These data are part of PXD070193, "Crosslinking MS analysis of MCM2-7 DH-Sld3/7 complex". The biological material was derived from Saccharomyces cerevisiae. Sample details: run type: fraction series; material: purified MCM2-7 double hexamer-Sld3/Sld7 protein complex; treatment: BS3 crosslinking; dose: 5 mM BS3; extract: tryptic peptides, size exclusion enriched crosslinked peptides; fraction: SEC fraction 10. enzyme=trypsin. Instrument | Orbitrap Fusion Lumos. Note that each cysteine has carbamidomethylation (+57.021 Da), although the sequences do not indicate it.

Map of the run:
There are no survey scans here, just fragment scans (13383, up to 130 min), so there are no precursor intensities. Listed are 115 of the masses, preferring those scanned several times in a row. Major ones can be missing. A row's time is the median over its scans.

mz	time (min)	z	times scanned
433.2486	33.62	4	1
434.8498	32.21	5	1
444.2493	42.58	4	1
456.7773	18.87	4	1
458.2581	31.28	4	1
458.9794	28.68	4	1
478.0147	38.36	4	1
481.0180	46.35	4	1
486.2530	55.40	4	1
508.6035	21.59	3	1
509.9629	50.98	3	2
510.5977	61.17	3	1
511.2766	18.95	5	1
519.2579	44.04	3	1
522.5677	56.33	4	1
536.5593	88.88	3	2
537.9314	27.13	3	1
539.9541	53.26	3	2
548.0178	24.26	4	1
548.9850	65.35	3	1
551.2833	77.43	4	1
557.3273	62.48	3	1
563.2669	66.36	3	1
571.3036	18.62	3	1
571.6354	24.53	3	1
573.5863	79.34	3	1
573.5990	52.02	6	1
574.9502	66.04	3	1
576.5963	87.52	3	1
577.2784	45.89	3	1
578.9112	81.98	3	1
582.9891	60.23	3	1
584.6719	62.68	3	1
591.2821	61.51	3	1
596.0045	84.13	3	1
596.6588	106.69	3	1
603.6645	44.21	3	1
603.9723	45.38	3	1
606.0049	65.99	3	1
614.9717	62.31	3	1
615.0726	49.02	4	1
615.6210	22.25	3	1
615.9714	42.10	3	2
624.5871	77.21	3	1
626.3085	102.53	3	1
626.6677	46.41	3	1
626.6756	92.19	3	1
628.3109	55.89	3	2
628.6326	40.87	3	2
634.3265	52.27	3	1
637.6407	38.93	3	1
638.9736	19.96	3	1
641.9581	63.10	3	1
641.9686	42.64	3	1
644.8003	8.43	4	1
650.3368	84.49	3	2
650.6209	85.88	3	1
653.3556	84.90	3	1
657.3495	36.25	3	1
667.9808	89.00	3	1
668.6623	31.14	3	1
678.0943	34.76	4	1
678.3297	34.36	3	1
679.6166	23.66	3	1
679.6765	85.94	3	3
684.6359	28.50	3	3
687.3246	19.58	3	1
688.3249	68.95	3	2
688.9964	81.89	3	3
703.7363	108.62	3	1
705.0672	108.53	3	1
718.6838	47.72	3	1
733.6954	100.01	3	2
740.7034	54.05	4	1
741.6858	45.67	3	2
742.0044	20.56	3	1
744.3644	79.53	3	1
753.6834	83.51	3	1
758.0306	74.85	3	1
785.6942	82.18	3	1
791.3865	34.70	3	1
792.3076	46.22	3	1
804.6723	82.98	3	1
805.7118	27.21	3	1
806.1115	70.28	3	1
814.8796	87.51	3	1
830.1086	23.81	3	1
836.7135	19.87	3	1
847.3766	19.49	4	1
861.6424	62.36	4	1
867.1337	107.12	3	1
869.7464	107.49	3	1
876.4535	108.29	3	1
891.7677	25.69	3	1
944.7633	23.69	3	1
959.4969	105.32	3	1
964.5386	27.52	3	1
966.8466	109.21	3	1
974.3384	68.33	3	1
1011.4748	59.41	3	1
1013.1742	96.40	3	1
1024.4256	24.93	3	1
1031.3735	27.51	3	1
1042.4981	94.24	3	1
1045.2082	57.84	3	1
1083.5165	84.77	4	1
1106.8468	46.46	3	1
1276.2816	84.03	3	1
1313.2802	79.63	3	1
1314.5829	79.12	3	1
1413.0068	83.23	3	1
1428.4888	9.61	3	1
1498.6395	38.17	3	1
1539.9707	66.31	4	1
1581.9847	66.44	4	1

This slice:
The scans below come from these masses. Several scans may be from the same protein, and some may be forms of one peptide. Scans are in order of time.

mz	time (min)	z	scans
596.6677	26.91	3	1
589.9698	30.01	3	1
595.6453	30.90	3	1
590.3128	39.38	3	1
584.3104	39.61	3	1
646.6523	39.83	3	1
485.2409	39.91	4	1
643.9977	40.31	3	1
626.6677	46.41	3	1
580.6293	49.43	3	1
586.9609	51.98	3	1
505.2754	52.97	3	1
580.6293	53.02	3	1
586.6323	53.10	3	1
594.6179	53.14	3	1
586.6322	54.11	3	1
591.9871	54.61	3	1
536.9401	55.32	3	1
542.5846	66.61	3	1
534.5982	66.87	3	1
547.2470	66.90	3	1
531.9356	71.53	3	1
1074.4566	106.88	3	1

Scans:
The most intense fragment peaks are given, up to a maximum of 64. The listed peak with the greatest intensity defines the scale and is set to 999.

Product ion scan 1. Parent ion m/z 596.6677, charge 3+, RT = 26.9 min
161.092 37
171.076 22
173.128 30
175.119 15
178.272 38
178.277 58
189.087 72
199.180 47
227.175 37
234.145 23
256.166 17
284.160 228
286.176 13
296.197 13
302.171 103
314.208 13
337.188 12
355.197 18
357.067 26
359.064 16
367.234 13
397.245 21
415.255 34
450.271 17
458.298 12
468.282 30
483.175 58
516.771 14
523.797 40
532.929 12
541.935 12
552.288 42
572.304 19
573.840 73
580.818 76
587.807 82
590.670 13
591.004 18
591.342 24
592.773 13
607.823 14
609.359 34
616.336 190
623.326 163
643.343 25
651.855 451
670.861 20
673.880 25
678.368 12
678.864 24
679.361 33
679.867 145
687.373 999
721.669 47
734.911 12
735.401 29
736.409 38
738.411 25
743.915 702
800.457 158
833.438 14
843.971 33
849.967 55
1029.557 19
Possible sequences:
1. TSILAAANPVGGRYNRK | high, 99%
Protein: DNA replication licensing factor MCM6 (MCM6, P53091)
Annotation:
161.092 37 "a2"
171.076 22 "b2-H2O"
173.128 30 "?"
175.119 15 "?"
178.272 38 "?"
178.277 58 "?"
189.087 72 "b2"
199.180 47 "internal-IL-CO"
227.175 37 "internal-IL"
234.145 23 "?"
256.166 17 "internal-LAA"
284.160 228 "b3-H2O"
286.176 13 "?"
296.197 13 "internal-SIL-H2O"
302.171 103 "b3"
314.208 13 "internal-SIL"
337.188 12 "?"
355.197 18 "?"
357.067 26 "?"
359.064 16 "?"
367.234 13 "?"
397.245 21 "b4-H2O"
415.255 34 "b4"
450.271 17 "?"
458.298 12 "?"
468.282 30 "b5-H2O"
483.175 58 "?"
516.771 14 "?"
523.797 40 "y9 2+"
532.929 12 "?"
541.935 12 "?"
552.288 42 "?"
572.304 19 "y10-NH3 2+"
573.840 73 "?"
580.818 76 "y10 2+"
587.807 82 "?"
590.670 13 "?"
591.004 18 "?"
591.342 24 "?"
592.773 13 "?"
607.823 14 "y11-NH3 2+"
609.359 34 "?"
616.336 190 "y11 2+"
623.326 163 "?"
643.343 25 "y12-NH3 2+"
651.855 451 "y12 2+"
670.861 20 "?"
673.880 25 "?"
678.368 12 "?"
678.864 24 "y13-NH3 2+"
679.361 33 "y13-NH3 2+ isotope"
679.867 145 "?"
687.373 999 "y13 2+"
721.669 47 "?"
734.911 12 "?"
735.401 29 "y14-NH3 2+"
736.409 38 "?"
738.411 25 "?"
743.915 702 "y14 2+"
800.457 158 "y15 2+"
833.438 14 "y7-NH3"
843.971 33 "y16 2+"
849.967 55 "?"
1029.557 19 "y9-NH3"

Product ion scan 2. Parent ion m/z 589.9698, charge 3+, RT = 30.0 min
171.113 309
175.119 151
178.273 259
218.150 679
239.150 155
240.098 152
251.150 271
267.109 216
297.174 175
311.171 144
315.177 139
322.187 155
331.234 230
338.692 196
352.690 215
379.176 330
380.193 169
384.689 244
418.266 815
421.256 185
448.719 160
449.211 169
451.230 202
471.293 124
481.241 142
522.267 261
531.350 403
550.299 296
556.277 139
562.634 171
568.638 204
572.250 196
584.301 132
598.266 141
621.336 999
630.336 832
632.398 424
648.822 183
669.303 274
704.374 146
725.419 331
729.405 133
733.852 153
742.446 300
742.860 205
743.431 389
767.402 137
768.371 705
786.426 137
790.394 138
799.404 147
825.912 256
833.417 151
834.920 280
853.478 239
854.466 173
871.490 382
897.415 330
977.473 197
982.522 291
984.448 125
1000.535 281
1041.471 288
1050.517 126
Possible sequences:
1. VAIHEAM(ox)EQQ(-nh3)TISIAK | low, 55%
2. VAIHEAM(ox)EQ(-nh3)QTISIAK | very low, 20%
The fragments leave the site open.
Protein: DNA replication licensing factor MCM6 (MCM6, P53091) (or a close relative), if the peptide is right
Annotation (first sequence):
171.113 309 "b2"
175.119 151 "?"
178.273 259 "?"
218.150 679 "y2"
239.150 155 "?"
240.098 152 "internal-QQ(-nh3)"
251.150 271 "internal-IH"
267.109 216 "internal-HE"
297.174 175 "?"
311.171 144 "b6 2+"
315.177 139 "?"
322.187 155 "internal-AIH"
331.234 230 "y3"
338.692 196 "?"
352.690 215 "?"
379.176 330 "?"
380.193 169 "internal-IHE"
384.689 244 "b7 2+"
418.266 815 "y4"
421.256 185 "b4"
448.719 160 "?"
449.211 169 "b8 2+"
451.230 202 "internal-AIHE"
471.293 124 "?"
481.241 142 "?"
522.267 261 "?"
531.350 403 "y5"
550.299 296 "b5"
556.277 139 "?"
562.634 171 "?"
568.638 204 "prec-CH4SO 3+"
572.250 196 "?"
584.301 132 "prec-NH3 3+"
598.266 141 "?"
621.336 999 "b6"
630.336 832 "?"
632.398 424 "y6"
648.822 183 "?"
669.303 274 "?"
704.374 146 "b7-CH4SO"
725.419 331 "y7-H2O"
729.405 133 "?"
733.852 153 "y13-H2O 2+"
742.446 300 "?"
742.860 205 "y13 2+"
743.431 389 "y7"
767.402 137 "y14-CH4SO 2+"
768.371 705 "b7"
786.426 137 "?"
790.394 138 "y14-H2O 2+"
799.404 147 "y14 2+"
825.912 256 "y15-H2O 2+"
833.417 151 "b8-CH4SO"
834.920 280 "y15 2+"
853.478 239 "y8-H2O"
854.466 173 "y8-NH3"
871.490 382 "y8"
897.415 330 "b8"
977.473 197 "?"
982.522 291 "y9-H2O"
984.448 125 "?"
1000.535 281 "y9"
1041.471 288 "?"
1050.517 126 "?"

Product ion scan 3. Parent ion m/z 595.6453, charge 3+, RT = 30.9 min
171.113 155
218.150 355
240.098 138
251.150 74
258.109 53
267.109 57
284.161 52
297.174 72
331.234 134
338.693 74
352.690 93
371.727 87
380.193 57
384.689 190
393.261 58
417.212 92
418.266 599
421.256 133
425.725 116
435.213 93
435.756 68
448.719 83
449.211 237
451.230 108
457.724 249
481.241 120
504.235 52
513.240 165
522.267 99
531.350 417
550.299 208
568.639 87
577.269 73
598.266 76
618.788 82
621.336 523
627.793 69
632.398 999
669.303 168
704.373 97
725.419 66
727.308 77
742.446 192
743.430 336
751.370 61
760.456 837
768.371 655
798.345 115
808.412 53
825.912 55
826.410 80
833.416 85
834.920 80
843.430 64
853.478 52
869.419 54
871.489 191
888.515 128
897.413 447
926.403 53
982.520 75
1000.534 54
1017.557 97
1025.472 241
Possible sequences:
1. VAIHEAM(ox)EQQTISIAK | high, 99%
Protein: DNA replication licensing factor MCM6 (MCM6, P53091) (or a close relative)
Annotation:
171.113 155 "b2"
218.150 355 "y2"
240.098 138 "internal-EQ-H2O"
251.150 74 "internal-IH"
258.109 53 "internal-EQ"
267.109 57 "internal-HE"
284.161 52 "?"
297.174 72 "?"
331.234 134 "y3"
338.693 74 "?"
352.690 93 "?"
371.727 87 "y7-H2O 2+"
380.193 57 "internal-IHE"
384.689 190 "b7 2+"
393.261 58 "a4"
417.212 92 "?"
418.266 599 "y4"
421.256 133 "b4"
425.725 116 "?"
435.213 93 "?"
435.756 68 "y8-H2O 2+"
448.719 83 "?"
449.211 237 "b8 2+"
451.230 108 "internal-AIHE"
457.724 249 "?"
481.241 120 "?"
504.235 52 "b9-H2O 2+"
513.240 165 "b9 2+"
522.267 99 "?"
531.350 417 "y5"
550.299 208 "b5"
568.639 87 "?"
577.269 73 "b10 2+"
598.266 76 "?"
618.788 82 "b11-H2O 2+"
621.336 523 "b6"
627.793 69 "b11 2+"
632.398 999 "y6"
669.303 168 "?"
704.373 97 "b7-CH4SO"
725.419 66 "?"
727.308 77 "?"
742.446 192 "y7-H2O"
743.430 336 "y7-NH3"
751.370 61 "y13 2+"
760.456 837 "y7"
768.371 655 "b7"
798.345 115 "?"
808.412 53 "?"
825.912 55 "?"
826.410 80 "?"
833.416 85 "b8-CH4SO"
834.920 80 "y15-NH3 2+"
843.430 64 "y15 2+"
853.478 52 "?"
869.419 54 "a8"
871.489 191 "y8-NH3"
888.515 128 "y8"
897.413 447 "b8"
926.403 53 "?"
982.520 75 "?"
1000.534 54 "y9-NH3"
1017.557 97 "y9"
1025.472 241 "b9"

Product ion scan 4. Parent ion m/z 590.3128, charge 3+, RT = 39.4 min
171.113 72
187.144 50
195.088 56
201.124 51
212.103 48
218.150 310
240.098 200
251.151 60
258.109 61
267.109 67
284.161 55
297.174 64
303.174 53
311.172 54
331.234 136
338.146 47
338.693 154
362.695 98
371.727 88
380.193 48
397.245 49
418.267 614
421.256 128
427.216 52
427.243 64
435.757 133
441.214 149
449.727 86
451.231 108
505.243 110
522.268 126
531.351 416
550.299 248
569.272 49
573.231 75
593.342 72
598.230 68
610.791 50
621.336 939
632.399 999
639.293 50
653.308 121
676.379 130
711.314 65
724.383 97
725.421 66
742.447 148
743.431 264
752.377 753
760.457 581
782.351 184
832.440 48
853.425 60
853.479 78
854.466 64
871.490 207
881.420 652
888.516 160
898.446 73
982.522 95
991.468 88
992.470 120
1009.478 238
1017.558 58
Against scan 3, the neutral mass is about 16.00 Da lighter. Recurring here: scan 3's y2, y3, y4, y5, y6, y7, y8 and y9. Shifted by that mass, divided by the ion's charge: that scan's b7 to 752.38, b8 to 881.42, b8 2+ to 441.21, b9 to 1009.48, b9 2+ to 505.24.
Possible sequences:
1. VAIHEAMEQQTISIAK | high, 99%
Protein: DNA replication licensing factor MCM6 (MCM6, P53091) (or a close relative)
Annotation:
171.113 72 "b2"
187.144 50 "?"
195.088 56 "?"
201.124 51 "y2-NH3"
212.103 48 "?"
218.150 310 "y2"
240.098 200 "internal-EQ-H2O"
251.151 60 "internal-IH"
258.109 61 "internal-EQ"
267.109 67 "internal-HE"
284.161 55 "?"
297.174 64 "?"
303.174 53 "?"
311.172 54 "b6 2+"
331.234 136 "y3"
338.146 47 "internal-HEA"
338.693 154 "?"
362.695 98 "?"
371.727 88 "y7-H2O 2+"
380.193 48 "internal-IHE"
397.245 49 "?"
418.267 614 "y4"
421.256 128 "b4"
427.216 52 "?"
427.243 64 "?"
435.757 133 "y8-H2O 2+"
441.214 149 "b8 2+"
449.727 86 "?"
451.231 108 "internal-AIHE"
505.243 110 "b9 2+"
522.268 126 "?"
531.351 416 "y5"
550.299 248 "b5"
569.272 49 "b10 2+"
573.231 75 "?"
593.342 72 "a6"
598.230 68 "?"
610.791 50 "b11-H2O 2+"
621.336 939 "b6"
632.399 999 "y6"
639.293 50 "?"
653.308 121 "?"
676.379 130 "?"
711.314 65 "?"
724.383 97 "a7"
725.421 66 "?"
742.447 148 "y7-H2O"
743.431 264 "y7-NH3"
752.377 753 "b7"
760.457 581 "y7"
782.351 184 "?"
832.440 48 "?"
853.425 60 "a8"
853.479 78 "?"
854.466 64 "?"
871.490 207 "y8-NH3"
881.420 652 "b8"
888.516 160 "y8"
898.446 73 "?"
982.522 95 "?"
991.468 88 "b9-H2O"
992.470 120 "?"
1009.478 238 "b9"
1017.558 58 "y9"

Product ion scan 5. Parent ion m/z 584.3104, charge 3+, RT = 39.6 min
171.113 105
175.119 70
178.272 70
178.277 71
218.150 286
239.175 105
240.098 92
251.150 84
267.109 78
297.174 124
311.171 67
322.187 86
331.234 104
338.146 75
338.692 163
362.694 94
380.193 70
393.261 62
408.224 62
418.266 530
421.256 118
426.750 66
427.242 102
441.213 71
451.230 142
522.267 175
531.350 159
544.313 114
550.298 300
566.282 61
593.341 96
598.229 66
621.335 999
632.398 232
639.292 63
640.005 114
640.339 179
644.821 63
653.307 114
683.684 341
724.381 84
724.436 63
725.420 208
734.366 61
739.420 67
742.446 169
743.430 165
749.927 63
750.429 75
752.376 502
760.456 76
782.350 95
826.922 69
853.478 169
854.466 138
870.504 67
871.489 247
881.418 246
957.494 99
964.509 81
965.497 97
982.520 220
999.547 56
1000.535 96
Possible sequences: no confident match

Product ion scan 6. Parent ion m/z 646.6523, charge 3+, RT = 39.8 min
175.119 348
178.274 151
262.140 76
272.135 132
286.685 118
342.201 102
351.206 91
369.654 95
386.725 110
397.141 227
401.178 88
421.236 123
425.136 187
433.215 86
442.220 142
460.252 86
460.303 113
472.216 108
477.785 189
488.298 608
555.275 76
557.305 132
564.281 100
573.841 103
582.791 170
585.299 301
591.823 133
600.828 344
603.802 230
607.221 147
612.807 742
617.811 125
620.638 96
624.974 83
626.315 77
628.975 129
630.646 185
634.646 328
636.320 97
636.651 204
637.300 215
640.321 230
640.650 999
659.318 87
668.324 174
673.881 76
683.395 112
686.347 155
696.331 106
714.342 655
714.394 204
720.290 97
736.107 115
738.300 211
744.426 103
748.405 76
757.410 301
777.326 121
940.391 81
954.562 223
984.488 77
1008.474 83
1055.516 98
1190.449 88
Possible sequences: unknown

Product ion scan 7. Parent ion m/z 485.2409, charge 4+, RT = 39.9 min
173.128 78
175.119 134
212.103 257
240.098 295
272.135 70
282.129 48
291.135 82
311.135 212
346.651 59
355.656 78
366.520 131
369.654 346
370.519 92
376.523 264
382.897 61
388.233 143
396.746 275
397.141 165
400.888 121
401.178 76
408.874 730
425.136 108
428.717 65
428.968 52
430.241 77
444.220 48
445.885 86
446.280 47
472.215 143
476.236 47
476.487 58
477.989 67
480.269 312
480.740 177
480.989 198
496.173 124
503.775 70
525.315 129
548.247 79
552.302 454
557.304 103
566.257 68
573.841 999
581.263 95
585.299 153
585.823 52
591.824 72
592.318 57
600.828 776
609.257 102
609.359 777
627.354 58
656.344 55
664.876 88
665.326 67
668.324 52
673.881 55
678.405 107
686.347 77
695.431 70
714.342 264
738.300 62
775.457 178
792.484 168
Possible sequences:
1. RDEAIEPPFSAEQLRR and an aluminium ion in place of three protons (+23.958 Da), position not fixed by the fragments | fairly high, 90%
Protein: DNA replication licensing factor MCM6 (MCM6, P53091)
Annotation:
173.128 78 "?"
175.119 134 "y1"
212.103 257 "?"
240.098 295 "?"
272.135 70 "b2"
282.129 48 "?"
291.135 82 "?"
311.135 212 "?"
346.651 59 "?"
355.656 78 "?"
366.520 131 "?"
369.654 346 "b6 2+"
370.519 92 "?"
376.523 264 "?"
382.897 61 "?"
388.233 143 "?"
396.746 275 "?"
397.141 165 "a3"
400.888 121 "y10 3+"
401.178 76 "?"
408.874 730 "?"
425.136 108 "b3"
428.717 65 "?"
428.968 52 "?"
430.241 77 "y7 2+"
444.220 48 "?"
445.885 86 "?"
446.280 47 "?"
472.215 143 "?"
476.236 47 "?"
476.487 58 "?"
477.989 67 "?"
480.269 312 "?"
480.740 177 "prec-H2O 4+"
480.989 198 "prec-NH3 4+"
496.173 124 "b4"
503.775 70 "y8 2+"
525.315 129 "?"
548.247 79 "?"
552.302 454 "y9 2+"
557.304 103 "?"
566.257 68 "?"
573.841 999 "?"
581.263 95 "a5"
585.299 153 "?"
585.823 52 "?"
591.824 72 "y10-H2O 2+"
592.318 57 "y10-NH3 2+"
600.828 776 "y10 2+"
609.257 102 "b5"
609.359 777 "?"
627.354 58 "?"
656.344 55 "y11-H2O 2+"
664.876 88 "?"
665.326 67 "?"
668.324 52 "?"
673.881 55 "?"
678.405 107 "?"
686.347 77 "?"
695.431 70 "?"
714.342 264 "?"
738.300 62 "b6"
775.457 178 "?"
792.484 168 "?"

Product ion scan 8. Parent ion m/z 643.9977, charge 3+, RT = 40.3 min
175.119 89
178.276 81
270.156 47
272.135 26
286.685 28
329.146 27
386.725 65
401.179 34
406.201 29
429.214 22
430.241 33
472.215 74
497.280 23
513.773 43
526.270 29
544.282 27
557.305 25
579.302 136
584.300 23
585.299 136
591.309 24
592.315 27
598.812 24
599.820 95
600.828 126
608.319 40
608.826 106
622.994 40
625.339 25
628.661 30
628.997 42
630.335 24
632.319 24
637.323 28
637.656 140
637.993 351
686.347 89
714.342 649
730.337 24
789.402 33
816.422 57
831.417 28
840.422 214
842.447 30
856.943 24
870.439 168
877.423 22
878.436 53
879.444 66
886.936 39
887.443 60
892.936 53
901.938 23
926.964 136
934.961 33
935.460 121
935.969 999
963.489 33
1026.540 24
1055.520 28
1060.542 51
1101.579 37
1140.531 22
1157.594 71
Relative to scan 7, this peptide measures about 7.96 Da lighter. Recurring here: that scan's b2, y1 and y7 2+.
Possible sequences:
1. RDEAIEPP(ox)FSAEQLRR | medium, 70%
Protein: DNA replication licensing factor MCM6 (MCM6, P53091), if the peptide is right
Annotation:
175.119 89 "y1"
178.276 81 "?"
270.156 47 "?"
272.135 26 "b2"
286.685 28 "y4 2+"
329.146 27 "internal-AEQ"
386.725 65 "y6 2+"
401.179 34 "b3"
406.201 29 "b7 2+"
429.214 22 "?"
430.241 33 "y7 2+"
472.215 74 "b4"
497.280 23 "?"
513.773 43 "?"
526.270 29 "?"
544.282 27 "?"
557.305 25 "a5"
579.302 136 "?"
584.300 23 "?"
585.299 136 "b5"
591.309 24 "?"
592.315 27 "?"
598.812 24 "?"
599.820 95 "y10-H2O 2+"
600.828 126 "?"
608.319 40 "?"
608.826 106 "y10 2+"
622.994 40 "?"
625.339 25 "?"
628.661 30 "?"
628.997 42 "?"
630.335 24 "?"
632.319 24 "?"
637.323 28 "?"
637.656 140 "?"
637.993 351 "prec-H2O 3+"
686.347 89 "a6"
714.342 649 "b6"
730.337 24 "?"
789.402 33 "?"
816.422 57 "?"
831.417 28 "?"
840.422 214 "?"
842.447 30 "y7-NH3"
856.943 24 "?"
870.439 168 "?"
877.423 22 "?"
878.436 53 "b15 2+"
879.444 66 "?"
886.936 39 "?"
887.443 60 "y15 2+"
892.936 53 "?"
901.938 23 "?"
926.964 136 "?"
934.961 33 "?"
935.460 121 "?"
935.969 999 "?"
963.489 33 "?"
1026.540 24 "?"
1055.520 28 "?"
1060.542 51 "?"
1101.579 37 "y9-H2O"
1140.531 22 "b10-H2O"
1157.594 71 "?"

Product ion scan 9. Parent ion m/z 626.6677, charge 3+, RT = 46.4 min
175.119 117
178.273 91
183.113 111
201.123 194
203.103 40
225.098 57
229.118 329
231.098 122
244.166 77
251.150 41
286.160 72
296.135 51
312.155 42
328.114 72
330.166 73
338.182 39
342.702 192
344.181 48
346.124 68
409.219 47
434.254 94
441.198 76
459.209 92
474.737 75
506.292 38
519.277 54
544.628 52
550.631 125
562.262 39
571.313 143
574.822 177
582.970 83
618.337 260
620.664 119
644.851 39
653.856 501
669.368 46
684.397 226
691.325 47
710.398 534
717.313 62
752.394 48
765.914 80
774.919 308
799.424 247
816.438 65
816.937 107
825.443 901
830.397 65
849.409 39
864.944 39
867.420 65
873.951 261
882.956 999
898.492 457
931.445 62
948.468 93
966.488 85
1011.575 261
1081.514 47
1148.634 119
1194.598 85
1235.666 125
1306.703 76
Possible sequences:
1. IDTELASHIVDLHMKR | high, 99%
Protein: DNA replication licensing factor MCM6 (MCM6, P53091)
Annotation:
175.119 117 "y1"
178.273 91 "?"
183.113 111 "?"
201.123 194 "a2"
203.103 40 "internal-TE-CO"
225.098 57 "internal-SH"
229.118 329 "b2"
231.098 122 "internal-TE"
244.166 77 "?"
251.150 41 "internal-HI"
286.160 72 "y4 2+"
296.135 51 "internal-ASH"
312.155 42 "b3-H2O"
328.114 72 "internal-DTE-H2O"
330.166 73 "b3"
338.182 39 "internal-SHI"
342.702 192 "y5 2+"
344.181 48 "internal-TEL"
346.124 68 "internal-DTE"
409.219 47 "internal-LASH"
434.254 94 "y3"
441.198 76 "b4-H2O"
459.209 92 "b4"
474.737 75 "?"
506.292 38 "y8 2+"
519.277 54 "?"
544.628 52 "?"
550.631 125 "y14 3+"
562.262 39 "?"
571.313 143 "y4"
574.822 177 "y9 2+"
582.970 83 "?"
618.337 260 "y10 2+"
620.664 119 "prec-H2O 3+"
644.851 39 "y11-H2O 2+"
653.856 501 "y11 2+"
669.368 46 "?"
684.397 226 "y5"
691.325 47 "?"
710.398 534 "y12 2+"
717.313 62 "?"
752.394 48 "?"
765.914 80 "y13-H2O 2+"
774.919 308 "y13 2+"
799.424 247 "y6"
816.438 65 "y14-H2O 2+"
816.937 107 "y14-NH3 2+"
825.443 901 "y14 2+"
830.397 65 "?"
849.409 39 "b8-H2O"
864.944 39 "?"
867.420 65 "b8"
873.951 261 "y15-H2O 2+"
882.956 999 "y15 2+"
898.492 457 "y7"
931.445 62 "?"
948.468 93 "?"
966.488 85 "?"
1011.575 261 "y8"
1081.514 47 "?"
1148.634 119 "y9"
1194.598 85 "b11"
1235.666 125 "y10"
1306.703 76 "y11"

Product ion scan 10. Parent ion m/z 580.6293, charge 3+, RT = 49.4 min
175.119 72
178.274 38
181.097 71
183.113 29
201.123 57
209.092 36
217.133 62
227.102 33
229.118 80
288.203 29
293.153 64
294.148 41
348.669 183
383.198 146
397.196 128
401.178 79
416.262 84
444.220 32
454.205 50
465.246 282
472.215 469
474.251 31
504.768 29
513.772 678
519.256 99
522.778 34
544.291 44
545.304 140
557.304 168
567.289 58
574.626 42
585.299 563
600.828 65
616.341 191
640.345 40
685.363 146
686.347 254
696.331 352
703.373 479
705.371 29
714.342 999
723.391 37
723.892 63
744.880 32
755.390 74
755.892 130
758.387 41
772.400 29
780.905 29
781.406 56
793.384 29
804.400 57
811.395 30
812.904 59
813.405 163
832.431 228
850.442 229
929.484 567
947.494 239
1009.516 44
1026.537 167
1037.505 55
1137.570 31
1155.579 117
Possible sequences:
1. RDEAIE(-h2o)PPFSAEQLR | low, 40%
Protein: DNA replication licensing factor MCM6 (MCM6, P53091), if the peptide is right
Annotation:
175.119 72 "y1"
178.274 38 "?"
181.097 71 "internal-E(-h2o)P-CO"
183.113 29 "?"
201.123 57 "?"
209.092 36 "internal-E(-h2o)P"
217.133 62 "?"
227.102 33 "?"
229.118 80 "?"
288.203 29 "y2"
293.153 64 "b5 2+"
294.148 41 "?"
348.669 183 "b6 2+"
383.198 146 "?"
397.196 128 "b7 2+"
401.178 79 "b3"
416.262 84 "y3"
444.220 32 "a4"
454.205 50 "b4-H2O"
465.246 282 "y8-H2O 2+"
472.215 469 "b4"
474.251 31 "y8 2+"
504.768 29 "?"
513.772 678 "y9-H2O 2+"
519.256 99 "b9 2+"
522.778 34 "y9 2+"
544.291 44 "?"
545.304 140 "y4"
557.304 168 "a5"
567.289 58 "b5-H2O"
574.626 42 "prec-H2O 3+"
585.299 563 "b5"
600.828 65 "?"
616.341 191 "y5"
640.345 40 "?"
685.363 146 "y6-H2O"
686.347 254 "y6-NH3"
696.331 352 "b6"
703.373 479 "y6"
705.371 29 "?"
714.342 999 "?"
723.391 37 "?"
723.892 63 "?"
744.880 32 "?"
755.390 74 "?"
755.892 130 "?"
758.387 41 "?"
772.400 29 "?"
780.905 29 "?"
781.406 56 "?"
793.384 29 "b7"
804.400 57 "?"
811.395 30 "?"
812.904 59 "?"
813.405 163 "?"
832.431 228 "y7-H2O"
850.442 229 "y7"
929.484 567 "y8-H2O"
947.494 239 "y8"
1009.516 44 "a9"
1026.537 167 "y9-H2O"
1037.505 55 "b9"
1137.570 31 "y10-H2O"
1155.579 117 "y10"

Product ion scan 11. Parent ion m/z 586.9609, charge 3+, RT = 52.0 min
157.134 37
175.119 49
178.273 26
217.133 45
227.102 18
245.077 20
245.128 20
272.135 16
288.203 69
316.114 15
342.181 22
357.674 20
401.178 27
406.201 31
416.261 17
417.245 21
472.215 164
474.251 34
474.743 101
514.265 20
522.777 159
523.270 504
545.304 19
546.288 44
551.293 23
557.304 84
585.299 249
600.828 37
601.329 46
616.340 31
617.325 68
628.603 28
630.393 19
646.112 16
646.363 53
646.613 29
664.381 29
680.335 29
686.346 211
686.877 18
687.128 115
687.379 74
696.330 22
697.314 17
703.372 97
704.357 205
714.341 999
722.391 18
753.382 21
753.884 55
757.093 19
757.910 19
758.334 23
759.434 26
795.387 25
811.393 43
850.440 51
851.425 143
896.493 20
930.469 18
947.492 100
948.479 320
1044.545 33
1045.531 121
Possible sequences:
1. RDEAIEPPFSAEQ(deam)LR | fairly high, 95%
Protein: DNA replication licensing factor MCM6 (MCM6, P53091)
Annotation:
157.134 37 "?"
175.119 49 "y1"
178.273 26 "?"
217.133 45 "internal-PF-CO"
227.102 18 "internal-EP"
245.077 20 "internal-DE"
245.128 20 "internal-PF"
272.135 16 "b2"
288.203 69 "y2"
316.114 15 "internal-DEA"
342.181 22 "internal-PPF"
357.674 20 "b6 2+"
401.178 27 "b3"
406.201 31 "b7 2+"
416.261 17 "?"
417.245 21 "y3"
472.215 164 "b4"
474.251 34 "?"
474.743 101 "y8 2+"
514.265 20 "y9-H2O 2+"
522.777 159 "?"
523.270 504 "y9 2+"
545.304 19 "?"
546.288 44 "y4"
551.293 23 "?"
557.304 84 "a5"
585.299 249 "b5"
600.828 37 "?"
601.329 46 "?"
616.340 31 "?"
617.325 68 "y5"
628.603 28 "?"
630.393 19 "?"
646.112 16 "?"
646.363 53 "?"
646.613 29 "?"
664.381 29 "?"
680.335 29 "?"
686.346 211 "y6-H2O"
686.877 18 "?"
687.128 115 "?"
687.379 74 "?"
696.330 22 "b6-H2O"
697.314 17 "b6-NH3"
703.372 97 "?"
704.357 205 "y6"
714.341 999 "b6"
722.391 18 "?"
753.382 21 "?"
753.884 55 "?"
757.093 19 "?"
757.910 19 "?"
758.334 23 "?"
759.434 26 "?"
795.387 25 "?"
811.393 43 "b7"
850.440 51 "?"
851.425 143 "y7"
896.493 20 "?"
930.469 18 "y8-H2O"
947.492 100 "?"
948.479 320 "y8"
1044.545 33 "?"
1045.531 121 "y9"

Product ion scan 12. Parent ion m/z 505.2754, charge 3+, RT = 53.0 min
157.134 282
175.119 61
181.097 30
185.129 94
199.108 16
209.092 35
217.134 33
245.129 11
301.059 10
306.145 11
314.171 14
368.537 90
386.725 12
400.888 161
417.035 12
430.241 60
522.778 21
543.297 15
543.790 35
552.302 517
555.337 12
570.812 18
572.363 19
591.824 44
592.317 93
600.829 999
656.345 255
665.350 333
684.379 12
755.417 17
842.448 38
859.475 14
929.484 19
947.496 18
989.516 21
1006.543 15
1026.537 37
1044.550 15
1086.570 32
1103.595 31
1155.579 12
Relative to scan 7, this peptide measures about 424.13 Da lighter. Shared peaks include that scan's y1, y7 2+, y9 2+, y10 2+ and y10 3+. Shifted by that mass: scan 7's b5 to 185.13 (b2 here), b6 to 314.17 (b3 here).
Possible sequences:
1. AIEPPFSAEQLRR | high, 99%
Protein: DNA replication licensing factor MCM6 (MCM6, P53091)
Annotation:
157.134 282 "a2"
175.119 61 "y1"
181.097 30 "?"
185.129 94 "b2"
199.108 16 "?"
209.092 35 "?"
217.134 33 "internal-PF-CO"
245.129 11 "internal-PF"
301.059 10 "?"
306.145 11 "internal-FSA"
314.171 14 "b3"
368.537 90 "?"
386.725 12 "y6 2+"
400.888 161 "y10 3+"
417.035 12 "?"
430.241 60 "y7 2+"
522.778 21 "?"
543.297 15 "y9-H2O 2+"
543.790 35 "y9-NH3 2+"
552.302 517 "y9 2+"
555.337 12 "y4-NH3"
570.812 18 "?"
572.363 19 "y4"
591.824 44 "y10-H2O 2+"
592.317 93 "y10-NH3 2+"
600.829 999 "y10 2+"
656.345 255 "y11-H2O 2+"
665.350 333 "y11 2+"
684.379 12 "y5-NH3"
755.417 17 "y6-NH3"
842.448 38 "y7-NH3"
859.475 14 "y7"
929.484 19 "?"
947.496 18 "?"
989.516 21 "y8-NH3"
1006.543 15 "y8"
1026.537 37 "?"
1044.550 15 "?"
1086.570 32 "y9-NH3"
1103.595 31 "y9"
1155.579 12 "?"

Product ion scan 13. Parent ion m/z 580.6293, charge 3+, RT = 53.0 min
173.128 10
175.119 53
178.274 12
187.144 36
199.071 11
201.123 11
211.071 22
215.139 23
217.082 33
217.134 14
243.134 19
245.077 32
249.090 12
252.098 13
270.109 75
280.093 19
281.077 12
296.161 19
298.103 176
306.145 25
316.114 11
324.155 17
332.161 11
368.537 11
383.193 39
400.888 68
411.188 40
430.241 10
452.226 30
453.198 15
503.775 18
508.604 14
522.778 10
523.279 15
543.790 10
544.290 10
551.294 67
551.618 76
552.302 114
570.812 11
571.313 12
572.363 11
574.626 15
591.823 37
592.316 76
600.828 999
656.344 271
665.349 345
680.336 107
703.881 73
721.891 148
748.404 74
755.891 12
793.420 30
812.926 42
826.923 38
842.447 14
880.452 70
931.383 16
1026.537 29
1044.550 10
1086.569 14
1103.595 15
Possible sequences: no reliable match

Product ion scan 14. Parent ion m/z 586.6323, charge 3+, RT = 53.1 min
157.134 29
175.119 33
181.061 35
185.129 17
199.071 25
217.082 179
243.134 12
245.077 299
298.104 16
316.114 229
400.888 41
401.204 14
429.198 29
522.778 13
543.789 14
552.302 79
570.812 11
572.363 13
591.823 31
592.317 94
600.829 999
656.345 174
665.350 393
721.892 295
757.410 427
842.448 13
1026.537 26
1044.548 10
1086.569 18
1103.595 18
Relative to scan 12, the neutral mass is about 244.07 Da heavier. The peaks in common include scan 12's y1, y4, y9, y9 2+, y10 2+ and y11 2+. Shifted by that mass: that scan's b2 to 429.20 (b4 here).
Possible sequences:
1. DEAIEPPFSAEQLRR | high, 99%
Protein: DNA replication licensing factor MCM6 (MCM6, P53091)
Annotation:
157.134 29 "internal-AI-CO"
175.119 33 "y1"
181.061 35 "?"
185.129 17 "internal-AI"
199.071 25 "?"
217.082 179 "a2"
243.134 12 "internal-IE"
245.077 299 "b2"
298.104 16 "b3-H2O"
316.114 229 "b3"
400.888 41 "?"
401.204 14 "a4"
429.198 29 "b4"
522.778 13 "?"
543.789 14 "y9-NH3 2+"
552.302 79 "y9 2+"
570.812 11 "?"
572.363 13 "y4"
591.823 31 "y10-H2O 2+"
592.317 94 "y10-NH3 2+"
600.829 999 "y10 2+"
656.345 174 "y11-H2O 2+"
665.350 393 "y11 2+"
721.892 295 "y12 2+"
757.410 427 "y13 2+"
842.448 13 "y7-NH3"
1026.537 26 "?"
1044.548 10 "?"
1086.569 18 "y9-NH3"
1103.595 18 "y9"

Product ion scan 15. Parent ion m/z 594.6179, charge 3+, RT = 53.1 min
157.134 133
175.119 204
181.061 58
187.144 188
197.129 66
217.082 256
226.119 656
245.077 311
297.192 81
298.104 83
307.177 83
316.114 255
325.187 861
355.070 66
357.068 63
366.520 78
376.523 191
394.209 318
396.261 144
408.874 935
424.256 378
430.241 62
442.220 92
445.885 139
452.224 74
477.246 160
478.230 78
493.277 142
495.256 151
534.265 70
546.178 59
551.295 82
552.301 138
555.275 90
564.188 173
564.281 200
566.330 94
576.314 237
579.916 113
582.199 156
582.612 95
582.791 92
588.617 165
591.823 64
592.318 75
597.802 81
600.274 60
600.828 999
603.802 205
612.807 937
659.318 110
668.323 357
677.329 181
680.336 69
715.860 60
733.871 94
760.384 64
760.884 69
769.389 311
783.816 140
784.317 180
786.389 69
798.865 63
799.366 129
Relative to scan 14, this peptide measures about 23.96 Da heavier. Recurring here: that scan's b2, b3, y1, y9 2+ and y10 2+. Shifted by that mass, divided by the ion's charge: scan 14's y11 2+ to 677.33, y12 2+ to 733.87, y13 2+ to 769.39.
Possible sequences:
1. DEAIEPPFSAEQLRR + an aluminium ion in place of three protons (+23.958 Da) (site open) | fairly high, 90%
Protein: DNA replication licensing factor MCM6 (MCM6, P53091)
Annotation:
157.134 133 "?"
175.119 204 "y1"
181.061 58 "?"
187.144 188 "?"
197.129 66 "?"
217.082 256 "a2"
226.119 656 "?"
245.077 311 "b2"
297.192 81 "?"
298.104 83 "b3-H2O"
307.177 83 "?"
316.114 255 "b3"
325.187 861 "?"
355.070 66 "?"
357.068 63 "?"
366.520 78 "?"
376.523 191 "?"
394.209 318 "?"
396.261 144 "?"
408.874 935 "?"
424.256 378 "?"
430.241 62 "y7 2+"
442.220 92 "?"
445.885 139 "?"
452.224 74 "?"
477.246 160 "?"
478.230 78 "?"
493.277 142 "?"
495.256 151 "?"
534.265 70 "?"
546.178 59 "?"
551.295 82 "?"
552.301 138 "y9 2+"
555.275 90 "?"
564.188 173 "b5-H2O"
564.281 200 "?"
566.330 94 "?"
576.314 237 "?"
579.916 113 "?"
582.199 156 "b5"
582.612 95 "?"
582.791 92 "?"
588.617 165 "prec-H2O 3+"
591.823 64 "y10-H2O 2+"
592.318 75 "y10-NH3 2+"
597.802 81 "?"
600.274 60 "?"
600.828 999 "y10 2+"
603.802 205 "?"
612.807 937 "?"
659.318 110 "?"
668.323 357 "y11-H2O 2+"
677.329 181 "y11 2+"
680.336 69 "?"
715.860 60 "?"
733.871 94 "y12 2+"
760.384 64 "y13-H2O 2+"
760.884 69 "y13-H2O 2+ isotope"
769.389 311 "y13 2+"
783.816 140 "?"
784.317 180 "?"
786.389 69 "?"
798.865 63 "?"
799.366 129 "?"

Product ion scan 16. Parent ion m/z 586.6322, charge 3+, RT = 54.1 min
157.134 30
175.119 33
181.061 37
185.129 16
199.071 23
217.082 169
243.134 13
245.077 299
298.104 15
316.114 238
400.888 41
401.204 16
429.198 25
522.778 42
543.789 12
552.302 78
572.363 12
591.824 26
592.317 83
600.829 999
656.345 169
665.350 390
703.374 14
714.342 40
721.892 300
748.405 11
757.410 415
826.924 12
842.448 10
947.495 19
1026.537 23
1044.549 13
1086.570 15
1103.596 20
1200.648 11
Same precursor as scan 14. The peaks in common include that scan's y1, y4, y9, y9 2+, y10 2+, y11 2+, y12 2+ and y13 2+.
Possible sequences:
1. DEAIEPPFSAEQLRR | high, 99%
Protein: DNA replication licensing factor MCM6 (MCM6, P53091)
Annotation:
157.134 30 "internal-AI-CO"
175.119 33 "y1"
181.061 37 "?"
185.129 16 "internal-AI"
199.071 23 "?"
217.082 169 "a2"
243.134 13 "internal-IE"
245.077 299 "b2"
298.104 15 "b3-H2O"
316.114 238 "b3"
400.888 41 "?"
401.204 16 "a4"
429.198 25 "b4"
522.778 42 "?"
543.789 12 "y9-NH3 2+"
552.302 78 "y9 2+"
572.363 12 "y4"
591.824 26 "y10-H2O 2+"
592.317 83 "y10-NH3 2+"
600.829 999 "y10 2+"
656.345 169 "y11-H2O 2+"
665.350 390 "y11 2+"
703.374 14 "?"
714.342 40 "?"
721.892 300 "y12 2+"
748.405 11 "y13-H2O 2+"
757.410 415 "y13 2+"
826.924 12 "?"
842.448 10 "y7-NH3"
947.495 19 "?"
1026.537 23 "?"
1044.549 13 "?"
1086.570 15 "y9-NH3"
1103.596 20 "y9"
1200.648 11 "y10"

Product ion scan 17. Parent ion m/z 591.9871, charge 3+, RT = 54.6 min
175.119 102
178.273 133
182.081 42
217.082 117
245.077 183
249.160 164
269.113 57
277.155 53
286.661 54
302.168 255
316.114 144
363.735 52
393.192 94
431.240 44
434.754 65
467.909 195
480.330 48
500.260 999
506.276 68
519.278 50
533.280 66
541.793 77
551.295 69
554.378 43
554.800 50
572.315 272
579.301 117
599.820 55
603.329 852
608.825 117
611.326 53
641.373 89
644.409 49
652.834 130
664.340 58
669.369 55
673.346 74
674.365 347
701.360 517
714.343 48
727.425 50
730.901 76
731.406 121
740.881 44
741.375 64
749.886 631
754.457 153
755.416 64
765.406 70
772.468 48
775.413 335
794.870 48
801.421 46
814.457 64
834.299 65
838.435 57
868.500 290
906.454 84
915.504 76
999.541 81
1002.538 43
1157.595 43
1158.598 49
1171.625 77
Possible sequences:
1. LSLRGNLNMTAPIMSR | high, 99%
Protein: DNA replication licensing factor MCM6 (MCM6, P53091)
Annotation:
175.119 102 "y1"
178.273 133 "?"
182.081 42 "?"
217.082 117 "?"
245.077 183 "?"
249.160 164 "?"
269.113 57 "?"
277.155 53 "?"
286.661 54 "?"
302.168 255 "y5 2+"
316.114 144 "?"
363.735 52 "?"
393.192 94 "y3"
431.240 44 "?"
434.754 65 "b8 2+"
467.909 195 "?"
480.330 48 "?"
500.260 999 "?"
506.276 68 "y4"
519.278 50 "?"
533.280 66 "?"
541.793 77 "b10-H2O 2+"
551.295 69 "?"
554.378 43 "?"
554.800 50 "?"
572.315 272 "?"
579.301 117 "?"
599.820 55 "?"
603.329 852 "y5"
608.825 117 "?"
611.326 53 "?"
641.373 89 "b6"
644.409 49 "?"
652.834 130 "?"
664.340 58 "?"
669.369 55 "?"
673.346 74 "?"
674.365 347 "y6"
701.360 517 "?"
714.343 48 "?"
727.425 50 "?"
730.901 76 "?"
731.406 121 "?"
740.881 44 "?"
741.375 64 "?"
749.886 631 "?"
754.457 153 "b7"
755.416 64 "?"
765.406 70 "?"
772.468 48 "?"
775.413 335 "y7"
794.870 48 "?"
801.421 46 "?"
814.457 64 "?"
834.299 65 "?"
838.435 57 "?"
868.500 290 "b8"
906.454 84 "y8"
915.504 76 "?"
999.541 81 "b9"
1002.538 43 "?"
1157.595 43 "?"
1158.598 49 "?"
1171.625 77 "b11"

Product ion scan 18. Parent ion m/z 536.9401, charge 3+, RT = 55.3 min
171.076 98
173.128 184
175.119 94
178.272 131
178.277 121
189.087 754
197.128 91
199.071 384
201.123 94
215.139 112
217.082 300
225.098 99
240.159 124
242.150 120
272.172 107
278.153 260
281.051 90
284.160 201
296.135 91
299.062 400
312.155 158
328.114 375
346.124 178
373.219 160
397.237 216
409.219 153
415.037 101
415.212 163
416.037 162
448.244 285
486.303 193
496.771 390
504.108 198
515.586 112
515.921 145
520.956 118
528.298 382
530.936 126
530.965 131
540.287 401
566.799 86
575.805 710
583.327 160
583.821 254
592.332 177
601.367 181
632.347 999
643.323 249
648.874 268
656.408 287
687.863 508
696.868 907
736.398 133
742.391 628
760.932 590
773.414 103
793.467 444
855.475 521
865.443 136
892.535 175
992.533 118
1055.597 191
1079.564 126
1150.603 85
Relative to scan 9, the neutral mass is about 269.18 Da lighter. Shifted by that mass, divided by the ion's charge: that scan's y5 to 415.21 (y3 here), y8 to 742.39 (y6 here), y12 2+ to 575.81 (y10 2+ here).
Possible sequences:
1. DTELASHIVDLHMK | high, 99%
Protein: DNA replication licensing factor MCM6 (MCM6, P53091)
Annotation:
171.076 98 "?"
173.128 184 "?"
175.119 94 "?"
178.272 131 "?"
178.277 121 "?"
189.087 754 "a2"
197.128 91 "?"
199.071 384 "b2-H2O"
201.123 94 "?"
215.139 112 "?"
217.082 300 "b2"
225.098 99 "internal-SH"
240.159 124 "?"
242.150 120 "?"
272.172 107 "?"
278.153 260 "y2"
281.051 90 "?"
284.160 201 "?"
296.135 91 "internal-ASH"
299.062 400 "?"
312.155 158 "?"
328.114 375 "b3-H2O"
346.124 178 "b3"
373.219 160 "?"
397.237 216 "?"
409.219 153 "internal-LASH"
415.037 101 "?"
415.212 163 "y3"
416.037 162 "?"
448.244 285 "?"
486.303 193 "?"
496.771 390 "y8 2+"
504.108 198 "?"
515.586 112 "?"
515.921 145 "?"
520.956 118 "?"
528.298 382 "y4"
530.936 126 "prec-H2O 3+"
530.965 131 "?"
540.287 401 "y9 2+"
566.799 86 "y10-H2O 2+"
575.805 710 "y10 2+"
583.327 160 "?"
583.821 254 "?"
592.332 177 "?"
601.367 181 "?"
632.347 999 "y11 2+"
643.323 249 "y5"
648.874 268 "?"
656.408 287 "?"
687.863 508 "y12-H2O 2+"
696.868 907 "y12 2+"
736.398 133 "?"
742.391 628 "y6"
760.932 590 "?"
773.414 103 "?"
793.467 444 "?"
855.475 521 "y7"
865.443 136 "?"
892.535 175 "?"
992.533 118 "y8"
1055.597 191 "?"
1079.564 126 "y9"
1150.603 85 "y10"

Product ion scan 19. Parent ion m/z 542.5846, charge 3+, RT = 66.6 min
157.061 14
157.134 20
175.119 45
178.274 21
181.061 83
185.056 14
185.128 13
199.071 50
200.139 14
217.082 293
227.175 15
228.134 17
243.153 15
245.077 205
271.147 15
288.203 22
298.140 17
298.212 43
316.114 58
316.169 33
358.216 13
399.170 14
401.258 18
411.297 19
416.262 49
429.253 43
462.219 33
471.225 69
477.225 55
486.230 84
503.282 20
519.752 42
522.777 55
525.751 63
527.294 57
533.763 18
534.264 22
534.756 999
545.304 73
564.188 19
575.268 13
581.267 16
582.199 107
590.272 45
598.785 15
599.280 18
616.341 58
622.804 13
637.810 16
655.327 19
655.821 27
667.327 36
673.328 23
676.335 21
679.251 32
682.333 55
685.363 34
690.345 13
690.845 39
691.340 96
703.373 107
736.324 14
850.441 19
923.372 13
Compared with scan 15, the neutral mass is about 156.10 Da lighter. Recurring here: scan 15's b2, b3, b5 and y1. Moved by the same mass, divided by the ion's charge: that scan's y10 2+ to 522.78 (y9 2+ here), y11 2+ to 599.28 (y10 2+ here), y12 2+ to 655.82 (y11 2+ here), y13 2+ to 691.34 (y12 2+ here).
Possible sequences:
1. DEAIEPPFSAEQLR and an aluminium ion in place of three protons (+23.958 Da), position not fixed by the fragments | fairly high, 90%
Protein: DNA replication licensing factor MCM6 (MCM6, P53091)
Annotation:
157.061 14 "?"
157.134 20 "internal-AI-CO"
175.119 45 "y1"
178.274 21 "?"
181.061 83 "?"
185.056 14 "?"
185.128 13 "internal-AI"
199.071 50 "?"
200.139 14 "?"
217.082 293 "a2"
227.175 15 "?"
228.134 17 "?"
243.153 15 "?"
245.077 205 "b2"
271.147 15 "?"
288.203 22 "y2"
298.140 17 "?"
298.212 43 "?"
316.114 58 "b3"
316.169 33 "?"
358.216 13 "?"
399.170 14 "?"
401.258 18 "?"
411.297 19 "?"
416.262 49 "y3"
429.253 43 "?"
462.219 33 "?"
471.225 69 "?"
477.225 55 "?"
486.230 84 "?"
503.282 20 "?"
519.752 42 "?"
522.777 55 "y9 2+"
525.751 63 "?"
527.294 57 "y4-H2O"
533.763 18 "?"
534.264 22 "?"
534.756 999 "?"
545.304 73 "y4"
564.188 19 "b5-H2O"
575.268 13 "?"
581.267 16 "?"
582.199 107 "b5"
590.272 45 "y10-H2O 2+"
598.785 15 "?"
599.280 18 "y10 2+"
616.341 58 "y5"
622.804 13 "?"
637.810 16 "?"
655.327 19 "?"
655.821 27 "y11 2+"
667.327 36 "?"
673.328 23 "?"
676.335 21 "?"
679.251 32 "b6"
682.333 55 "y12-H2O 2+"
685.363 34 "y6-H2O"
690.345 13 "?"
690.845 39 "?"
691.340 96 "y12 2+"
703.373 107 "y6"
736.324 14 "?"
850.441 19 "y7"
923.372 13 "b8"

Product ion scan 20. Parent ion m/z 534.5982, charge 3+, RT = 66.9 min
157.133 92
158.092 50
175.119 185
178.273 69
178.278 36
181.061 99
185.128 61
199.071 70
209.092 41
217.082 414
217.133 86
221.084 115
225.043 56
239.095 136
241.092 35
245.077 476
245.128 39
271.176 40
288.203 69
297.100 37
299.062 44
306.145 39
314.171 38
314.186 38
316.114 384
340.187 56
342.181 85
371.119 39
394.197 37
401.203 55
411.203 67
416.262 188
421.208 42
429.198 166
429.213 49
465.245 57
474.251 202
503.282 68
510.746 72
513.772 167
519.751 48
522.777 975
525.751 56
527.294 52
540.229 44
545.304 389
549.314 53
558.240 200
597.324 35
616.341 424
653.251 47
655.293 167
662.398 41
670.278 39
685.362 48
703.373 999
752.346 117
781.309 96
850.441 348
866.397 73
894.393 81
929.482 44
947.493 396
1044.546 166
Relative to scan 19, the neutral mass is about 23.96 Da lighter. The peaks in common include scan 19's y1, y2, y3, y4, y5, y6, y7 and y9 2+. Shifted by that mass: that scan's b5 to 558.24, b6 to 655.29.
Possible sequences:
1. DEAIEPPFSAEQLR | high, 99%
Protein: DNA replication licensing factor MCM6 (MCM6, P53091)
Annotation:
157.133 92 "internal-AI-CO"
158.092 50 "y1-NH3"
175.119 185 "y1"
178.273 69 "?"
178.278 36 "?"
181.061 99 "?"
185.128 61 "internal-AI"
199.071 70 "?"
209.092 41 "?"
217.082 414 "a2"
217.133 86 "internal-PF-CO"
221.084 115 "?"
225.043 56 "?"
239.095 136 "?"
241.092 35 "?"
245.077 476 "b2"
245.128 39 "internal-PF"
271.176 40 "y2-NH3"
288.203 69 "y2"
297.100 37 "?"
299.062 44 "?"
306.145 39 "internal-FSA"
314.171 38 "internal-EAI"
314.186 38 "?"
316.114 384 "b3"
340.187 56 "internal-IEP"
342.181 85 "internal-PPF"
371.119 39 "?"
394.197 37 "?"
401.203 55 "a4"
411.203 67 "?"
416.262 188 "y3"
421.208 42 "?"
429.198 166 "b4"
429.213 49 "internal-PPFS"
465.245 57 "y8-H2O 2+"
474.251 202 "y8 2+"
503.282 68 "?"
510.746 72 "?"
513.772 167 "y9-H2O 2+"
519.751 48 "?"
522.777 975 "y9 2+"
525.751 56 "?"
527.294 52 "y4-H2O"
540.229 44 "b5-H2O"
545.304 389 "y4"
549.314 53 "?"
558.240 200 "b5"
597.324 35 "?"
616.341 424 "y5"
653.251 47 "?"
655.293 167 "b6"
662.398 41 "?"
670.278 39 "?"
685.362 48 "y6-H2O"
703.373 999 "y6"
752.346 117 "b7"
781.309 96 "?"
850.441 348 "y7"
866.397 73 "?"
894.393 81 "?"
929.482 44 "y8-H2O"
947.493 396 "y8"
1044.546 166 "y9"

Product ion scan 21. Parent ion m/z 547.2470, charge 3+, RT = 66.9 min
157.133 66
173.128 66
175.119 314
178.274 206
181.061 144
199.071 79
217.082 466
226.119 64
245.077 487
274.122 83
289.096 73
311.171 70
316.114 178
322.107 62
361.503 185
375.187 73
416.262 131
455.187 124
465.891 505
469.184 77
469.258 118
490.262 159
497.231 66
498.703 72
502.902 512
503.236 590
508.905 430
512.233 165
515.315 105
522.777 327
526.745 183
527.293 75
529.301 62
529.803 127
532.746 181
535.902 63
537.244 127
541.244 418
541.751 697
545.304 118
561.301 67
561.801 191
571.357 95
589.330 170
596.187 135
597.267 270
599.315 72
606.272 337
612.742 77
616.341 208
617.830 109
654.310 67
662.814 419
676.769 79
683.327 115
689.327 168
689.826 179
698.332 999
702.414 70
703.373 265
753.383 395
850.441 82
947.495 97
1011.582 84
Relative to scan 20, this peptide measures about 37.95 Da heavier. The peaks in common include that scan's y1, y3, y4, y5, y6, y7, y8 and y9 2+. Moved by the same mass: scan 20's b5 to 596.19.
Possible sequences:
1. DEAIEPPFSAEQLR + a calcium ion in place of two protons (+37.947 Da) (site open) | fairly high, 90%
Protein: DNA replication licensing factor MCM6 (MCM6, P53091)
Annotation:
157.133 66 "?"
173.128 66 "?"
175.119 314 "y1"
178.274 206 "?"
181.061 144 "?"
199.071 79 "?"
217.082 466 "a2"
226.119 64 "?"
245.077 487 "b2"
274.122 83 "?"
289.096 73 "?"
311.171 70 "?"
316.114 178 "b3"
322.107 62 "?"
361.503 185 "?"
375.187 73 "?"
416.262 131 "y3"
455.187 124 "?"
465.891 505 "y12 3+"
469.184 77 "?"
469.258 118 "?"
490.262 159 "?"
497.231 66 "?"
498.703 72 "?"
502.902 512 "?"
503.236 590 "?"
508.905 430 "y13 3+"
512.233 165 "?"
515.315 105 "?"
522.777 327 "y9 2+"
526.745 183 "?"
527.293 75 "y4-H2O"
529.301 62 "?"
529.803 127 "?"
532.746 181 "?"
535.902 63 "?"
537.244 127 "?"
541.244 418 "prec-H2O 3+"
541.751 697 "?"
545.304 118 "y4"
561.301 67 "?"
561.801 191 "?"
571.357 95 "?"
589.330 170 "?"
596.187 135 "b5"
597.267 270 "y10-H2O 2+"
599.315 72 "y5-NH3"
606.272 337 "y10 2+"
612.742 77 "?"
616.341 208 "y5"
617.830 109 "?"
654.310 67 "?"
662.814 419 "y11 2+"
676.769 79 "?"
683.327 115 "?"
689.327 168 "y12-H2O 2+"
689.826 179 "y12-NH3 2+"
698.332 999 "y12 2+"
702.414 70 "?"
703.373 265 "y6"
753.383 395 "?"
850.441 82 "y7"
947.495 97 "y8"
1011.582 84 "?"

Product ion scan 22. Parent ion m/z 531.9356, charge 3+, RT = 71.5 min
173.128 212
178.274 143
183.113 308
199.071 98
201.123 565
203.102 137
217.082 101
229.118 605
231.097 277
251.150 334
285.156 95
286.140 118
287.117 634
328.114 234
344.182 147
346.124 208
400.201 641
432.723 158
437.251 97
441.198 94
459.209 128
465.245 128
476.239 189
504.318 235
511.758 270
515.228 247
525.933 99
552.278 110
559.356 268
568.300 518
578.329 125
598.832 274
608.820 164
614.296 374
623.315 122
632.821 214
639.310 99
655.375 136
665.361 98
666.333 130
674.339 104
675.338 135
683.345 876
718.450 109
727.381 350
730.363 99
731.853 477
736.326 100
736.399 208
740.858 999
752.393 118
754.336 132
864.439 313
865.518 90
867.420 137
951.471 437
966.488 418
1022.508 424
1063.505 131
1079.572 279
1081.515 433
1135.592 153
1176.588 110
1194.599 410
Relative to scan 9, the neutral mass is about 284.20 Da lighter. The peaks in common include scan 9's b2, b4, b8 and b11. Moved by the same mass: scan 9's y4 to 287.12 (y2 here), y5 to 400.20 (y3 here), y6 to 515.23 (y4 here), y7 to 614.30 (y5 here), y8 to 727.38 (y6 here).
Possible sequences:
1. IDTELASHIVDLHM | high, 99%
Protein: DNA replication licensing factor MCM6 (MCM6, P53091)
Annotation:
173.128 212 "?"
178.274 143 "?"
183.113 308 "?"
199.071 98 "internal-DT-H2O"
201.123 565 "a2"
203.102 137 "internal-TE-CO"
217.082 101 "internal-DT"
229.118 605 "b2"
231.097 277 "internal-TE"
251.150 334 "internal-HI"
285.156 95 "?"
286.140 118 "?"
287.117 634 "y2"
328.114 234 "internal-DTE-H2O"
344.182 147 "internal-TEL"
346.124 208 "internal-DTE"
400.201 641 "y3"
432.723 158 "y7 2+"
437.251 97 "internal-SHIV"
441.198 94 "b4-H2O"
459.209 128 "b4"
465.245 128 "internal-HIVD"
476.239 189 "y8 2+"
504.318 235 "?"
511.758 270 "y9 2+"
515.228 247 "y4"
525.933 99 "prec-H2O 3+"
552.278 110 "?"
559.356 268 "?"
568.300 518 "y10 2+"
578.329 125 "?"
598.832 274 "?"
608.820 164 "?"
614.296 374 "y5"
623.315 122 "?"
632.821 214 "y11 2+"
639.310 99 "?"
655.375 136 "?"
665.361 98 "?"
666.333 130 "?"
674.339 104 "y12-H2O 2+"
675.338 135 "?"
683.345 876 "y12 2+"
718.450 109 "?"
727.381 350 "y6"
730.363 99 "b7"
731.853 477 "y13-H2O 2+"
736.326 100 "?"
736.399 208 "?"
740.858 999 "y13 2+"
752.393 118 "?"
754.336 132 "?"
864.439 313 "y7"
865.518 90 "?"
867.420 137 "b8"
951.471 437 "y8"
966.488 418 "?"
1022.508 424 "y9"
1063.505 131 "?"
1079.572 279 "b10"
1081.515 433 "?"
1135.592 153 "y10"
1176.588 110 "b11-H2O"
1194.599 410 "b11"

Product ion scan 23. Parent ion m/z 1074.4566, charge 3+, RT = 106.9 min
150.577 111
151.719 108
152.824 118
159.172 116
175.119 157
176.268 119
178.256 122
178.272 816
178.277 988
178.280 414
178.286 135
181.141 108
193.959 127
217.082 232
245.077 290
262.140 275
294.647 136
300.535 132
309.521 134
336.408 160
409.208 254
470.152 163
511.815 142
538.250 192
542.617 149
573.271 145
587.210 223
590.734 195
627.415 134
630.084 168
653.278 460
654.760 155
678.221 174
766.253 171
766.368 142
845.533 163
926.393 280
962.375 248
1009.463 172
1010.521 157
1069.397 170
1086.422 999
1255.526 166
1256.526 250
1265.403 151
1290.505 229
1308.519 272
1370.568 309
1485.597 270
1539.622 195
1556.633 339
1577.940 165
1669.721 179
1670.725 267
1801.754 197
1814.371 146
Possible sequences:
1. DEEGGDYTIEAGALMLADNGICCIDEFDK | high, 99%
Protein: DNA replication licensing factor MCM6 (MCM6, P53091)
Annotation:
150.577 111 "?"
151.719 108 "?"
152.824 118 "?"
159.172 116 "?"
175.119 157 "?"
176.268 119 "?"
178.256 122 "?"
178.272 816 "?"
178.277 988 "?"
178.280 414 "?"
178.286 135 "?"
181.141 108 "?"
193.959 127 "?"
217.082 232 "a2"
245.077 290 "b2"
262.140 275 "y2"
294.647 136 "?"
300.535 132 "?"
309.521 134 "?"
336.408 160 "?"
409.208 254 "y3"
470.152 163 "b5-H2O"
511.815 142 "?"
538.250 192 "y4"
542.617 149 "?"
573.271 145 "?"
587.210 223 "?"
590.734 195 "?"
627.415 134 "?"
630.084 168 "?"
653.278 460 "y5"
654.760 155 "?"
678.221 174 "?"
766.253 171 "b7"
766.368 142 "y6"
845.533 163 "?"
926.393 280 "y7"
962.375 248 "b9-H2O"
1009.463 172 "?"
1010.521 157 "?"
1069.397 170 "y8-NH3"
1086.422 999 "y8"
1255.526 166 "?"
1256.526 250 "y10"
1265.403 151 "?"
1290.505 229 "b13-H2O"
1308.519 272 "b13"
1370.568 309 "y11"
1485.597 270 "y12"
1539.622 195 "y13-NH3"
1556.633 339 "y13"
1577.940 165 "?"
1669.721 179 "y14"
1670.725 267 "y14 isotope"
1801.754 197 "?"
1814.371 146 "?"

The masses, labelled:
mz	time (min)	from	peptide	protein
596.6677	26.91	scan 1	TSILAAANPVGGRYNRK	MCM6
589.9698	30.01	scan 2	VAIHEAM(ox)EQQ(-nh3)TISIAK (uncertain)	MCM6 (or a close relative), if the peptide is right
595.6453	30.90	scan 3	VAIHEAM(ox)EQQTISIAK	MCM6 (or a close relative)
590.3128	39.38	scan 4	VAIHEAMEQQTISIAK	MCM6 (or a close relative)
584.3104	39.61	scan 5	unlabelled	-
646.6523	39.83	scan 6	unlabelled	-
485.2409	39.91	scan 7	RDEAIEPPFSAEQLRR + an aluminium ion in place of three protons (+23.958 Da) (site open)	MCM6
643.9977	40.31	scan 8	RDEAIEPP(ox)FSAEQLRR (uncertain)	MCM6, if the peptide is right
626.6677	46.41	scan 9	IDTELASHIVDLHMKR	MCM6
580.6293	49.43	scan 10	RDEAIE(-h2o)PPFSAEQLR (only a guess)	MCM6, if the peptide is right
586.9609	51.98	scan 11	RDEAIEPPFSAEQ(deam)LR	MCM6
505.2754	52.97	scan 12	AIEPPFSAEQLRR	MCM6
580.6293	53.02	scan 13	unlabelled	-
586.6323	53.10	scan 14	DEAIEPPFSAEQLRR	MCM6
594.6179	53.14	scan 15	DEAIEPPFSAEQLRR with an aluminium ion in place of three protons (+23.958 Da); the site is not settled	MCM6
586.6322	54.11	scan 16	DEAIEPPFSAEQLRR	MCM6
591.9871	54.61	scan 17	LSLRGNLNMTAPIMSR	MCM6
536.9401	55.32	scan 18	DTELASHIVDLHMK	MCM6
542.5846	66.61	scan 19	DEAIEPPFSAEQLR with an aluminium ion in place of three protons (+23.958 Da); the site is not settled	MCM6
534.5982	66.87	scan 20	DEAIEPPFSAEQLR	MCM6
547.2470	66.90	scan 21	DEAIEPPFSAEQLR with a calcium ion in place of two protons (+37.947 Da); the site is not settled	MCM6
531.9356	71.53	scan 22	IDTELASHIVDLHM	MCM6
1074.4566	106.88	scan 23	DEEGGDYTIEAGALMLADNGICCIDEFDK	MCM6

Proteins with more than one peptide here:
- Scans 1, 3, 4, 7, 9, 11, 12, 14, 15, 16, 17, 18, 19, 20, 21, 22 and 23: 12 peptides of DNA replication licensing factor MCM6 (MCM6, P53091). These scans cover residues 615-643, 650-665, 676-708 and 723-753 of its 1017 residues. 1 of the peptides could also come from a close relative. Scans 2, 8 and 10 may belong here too.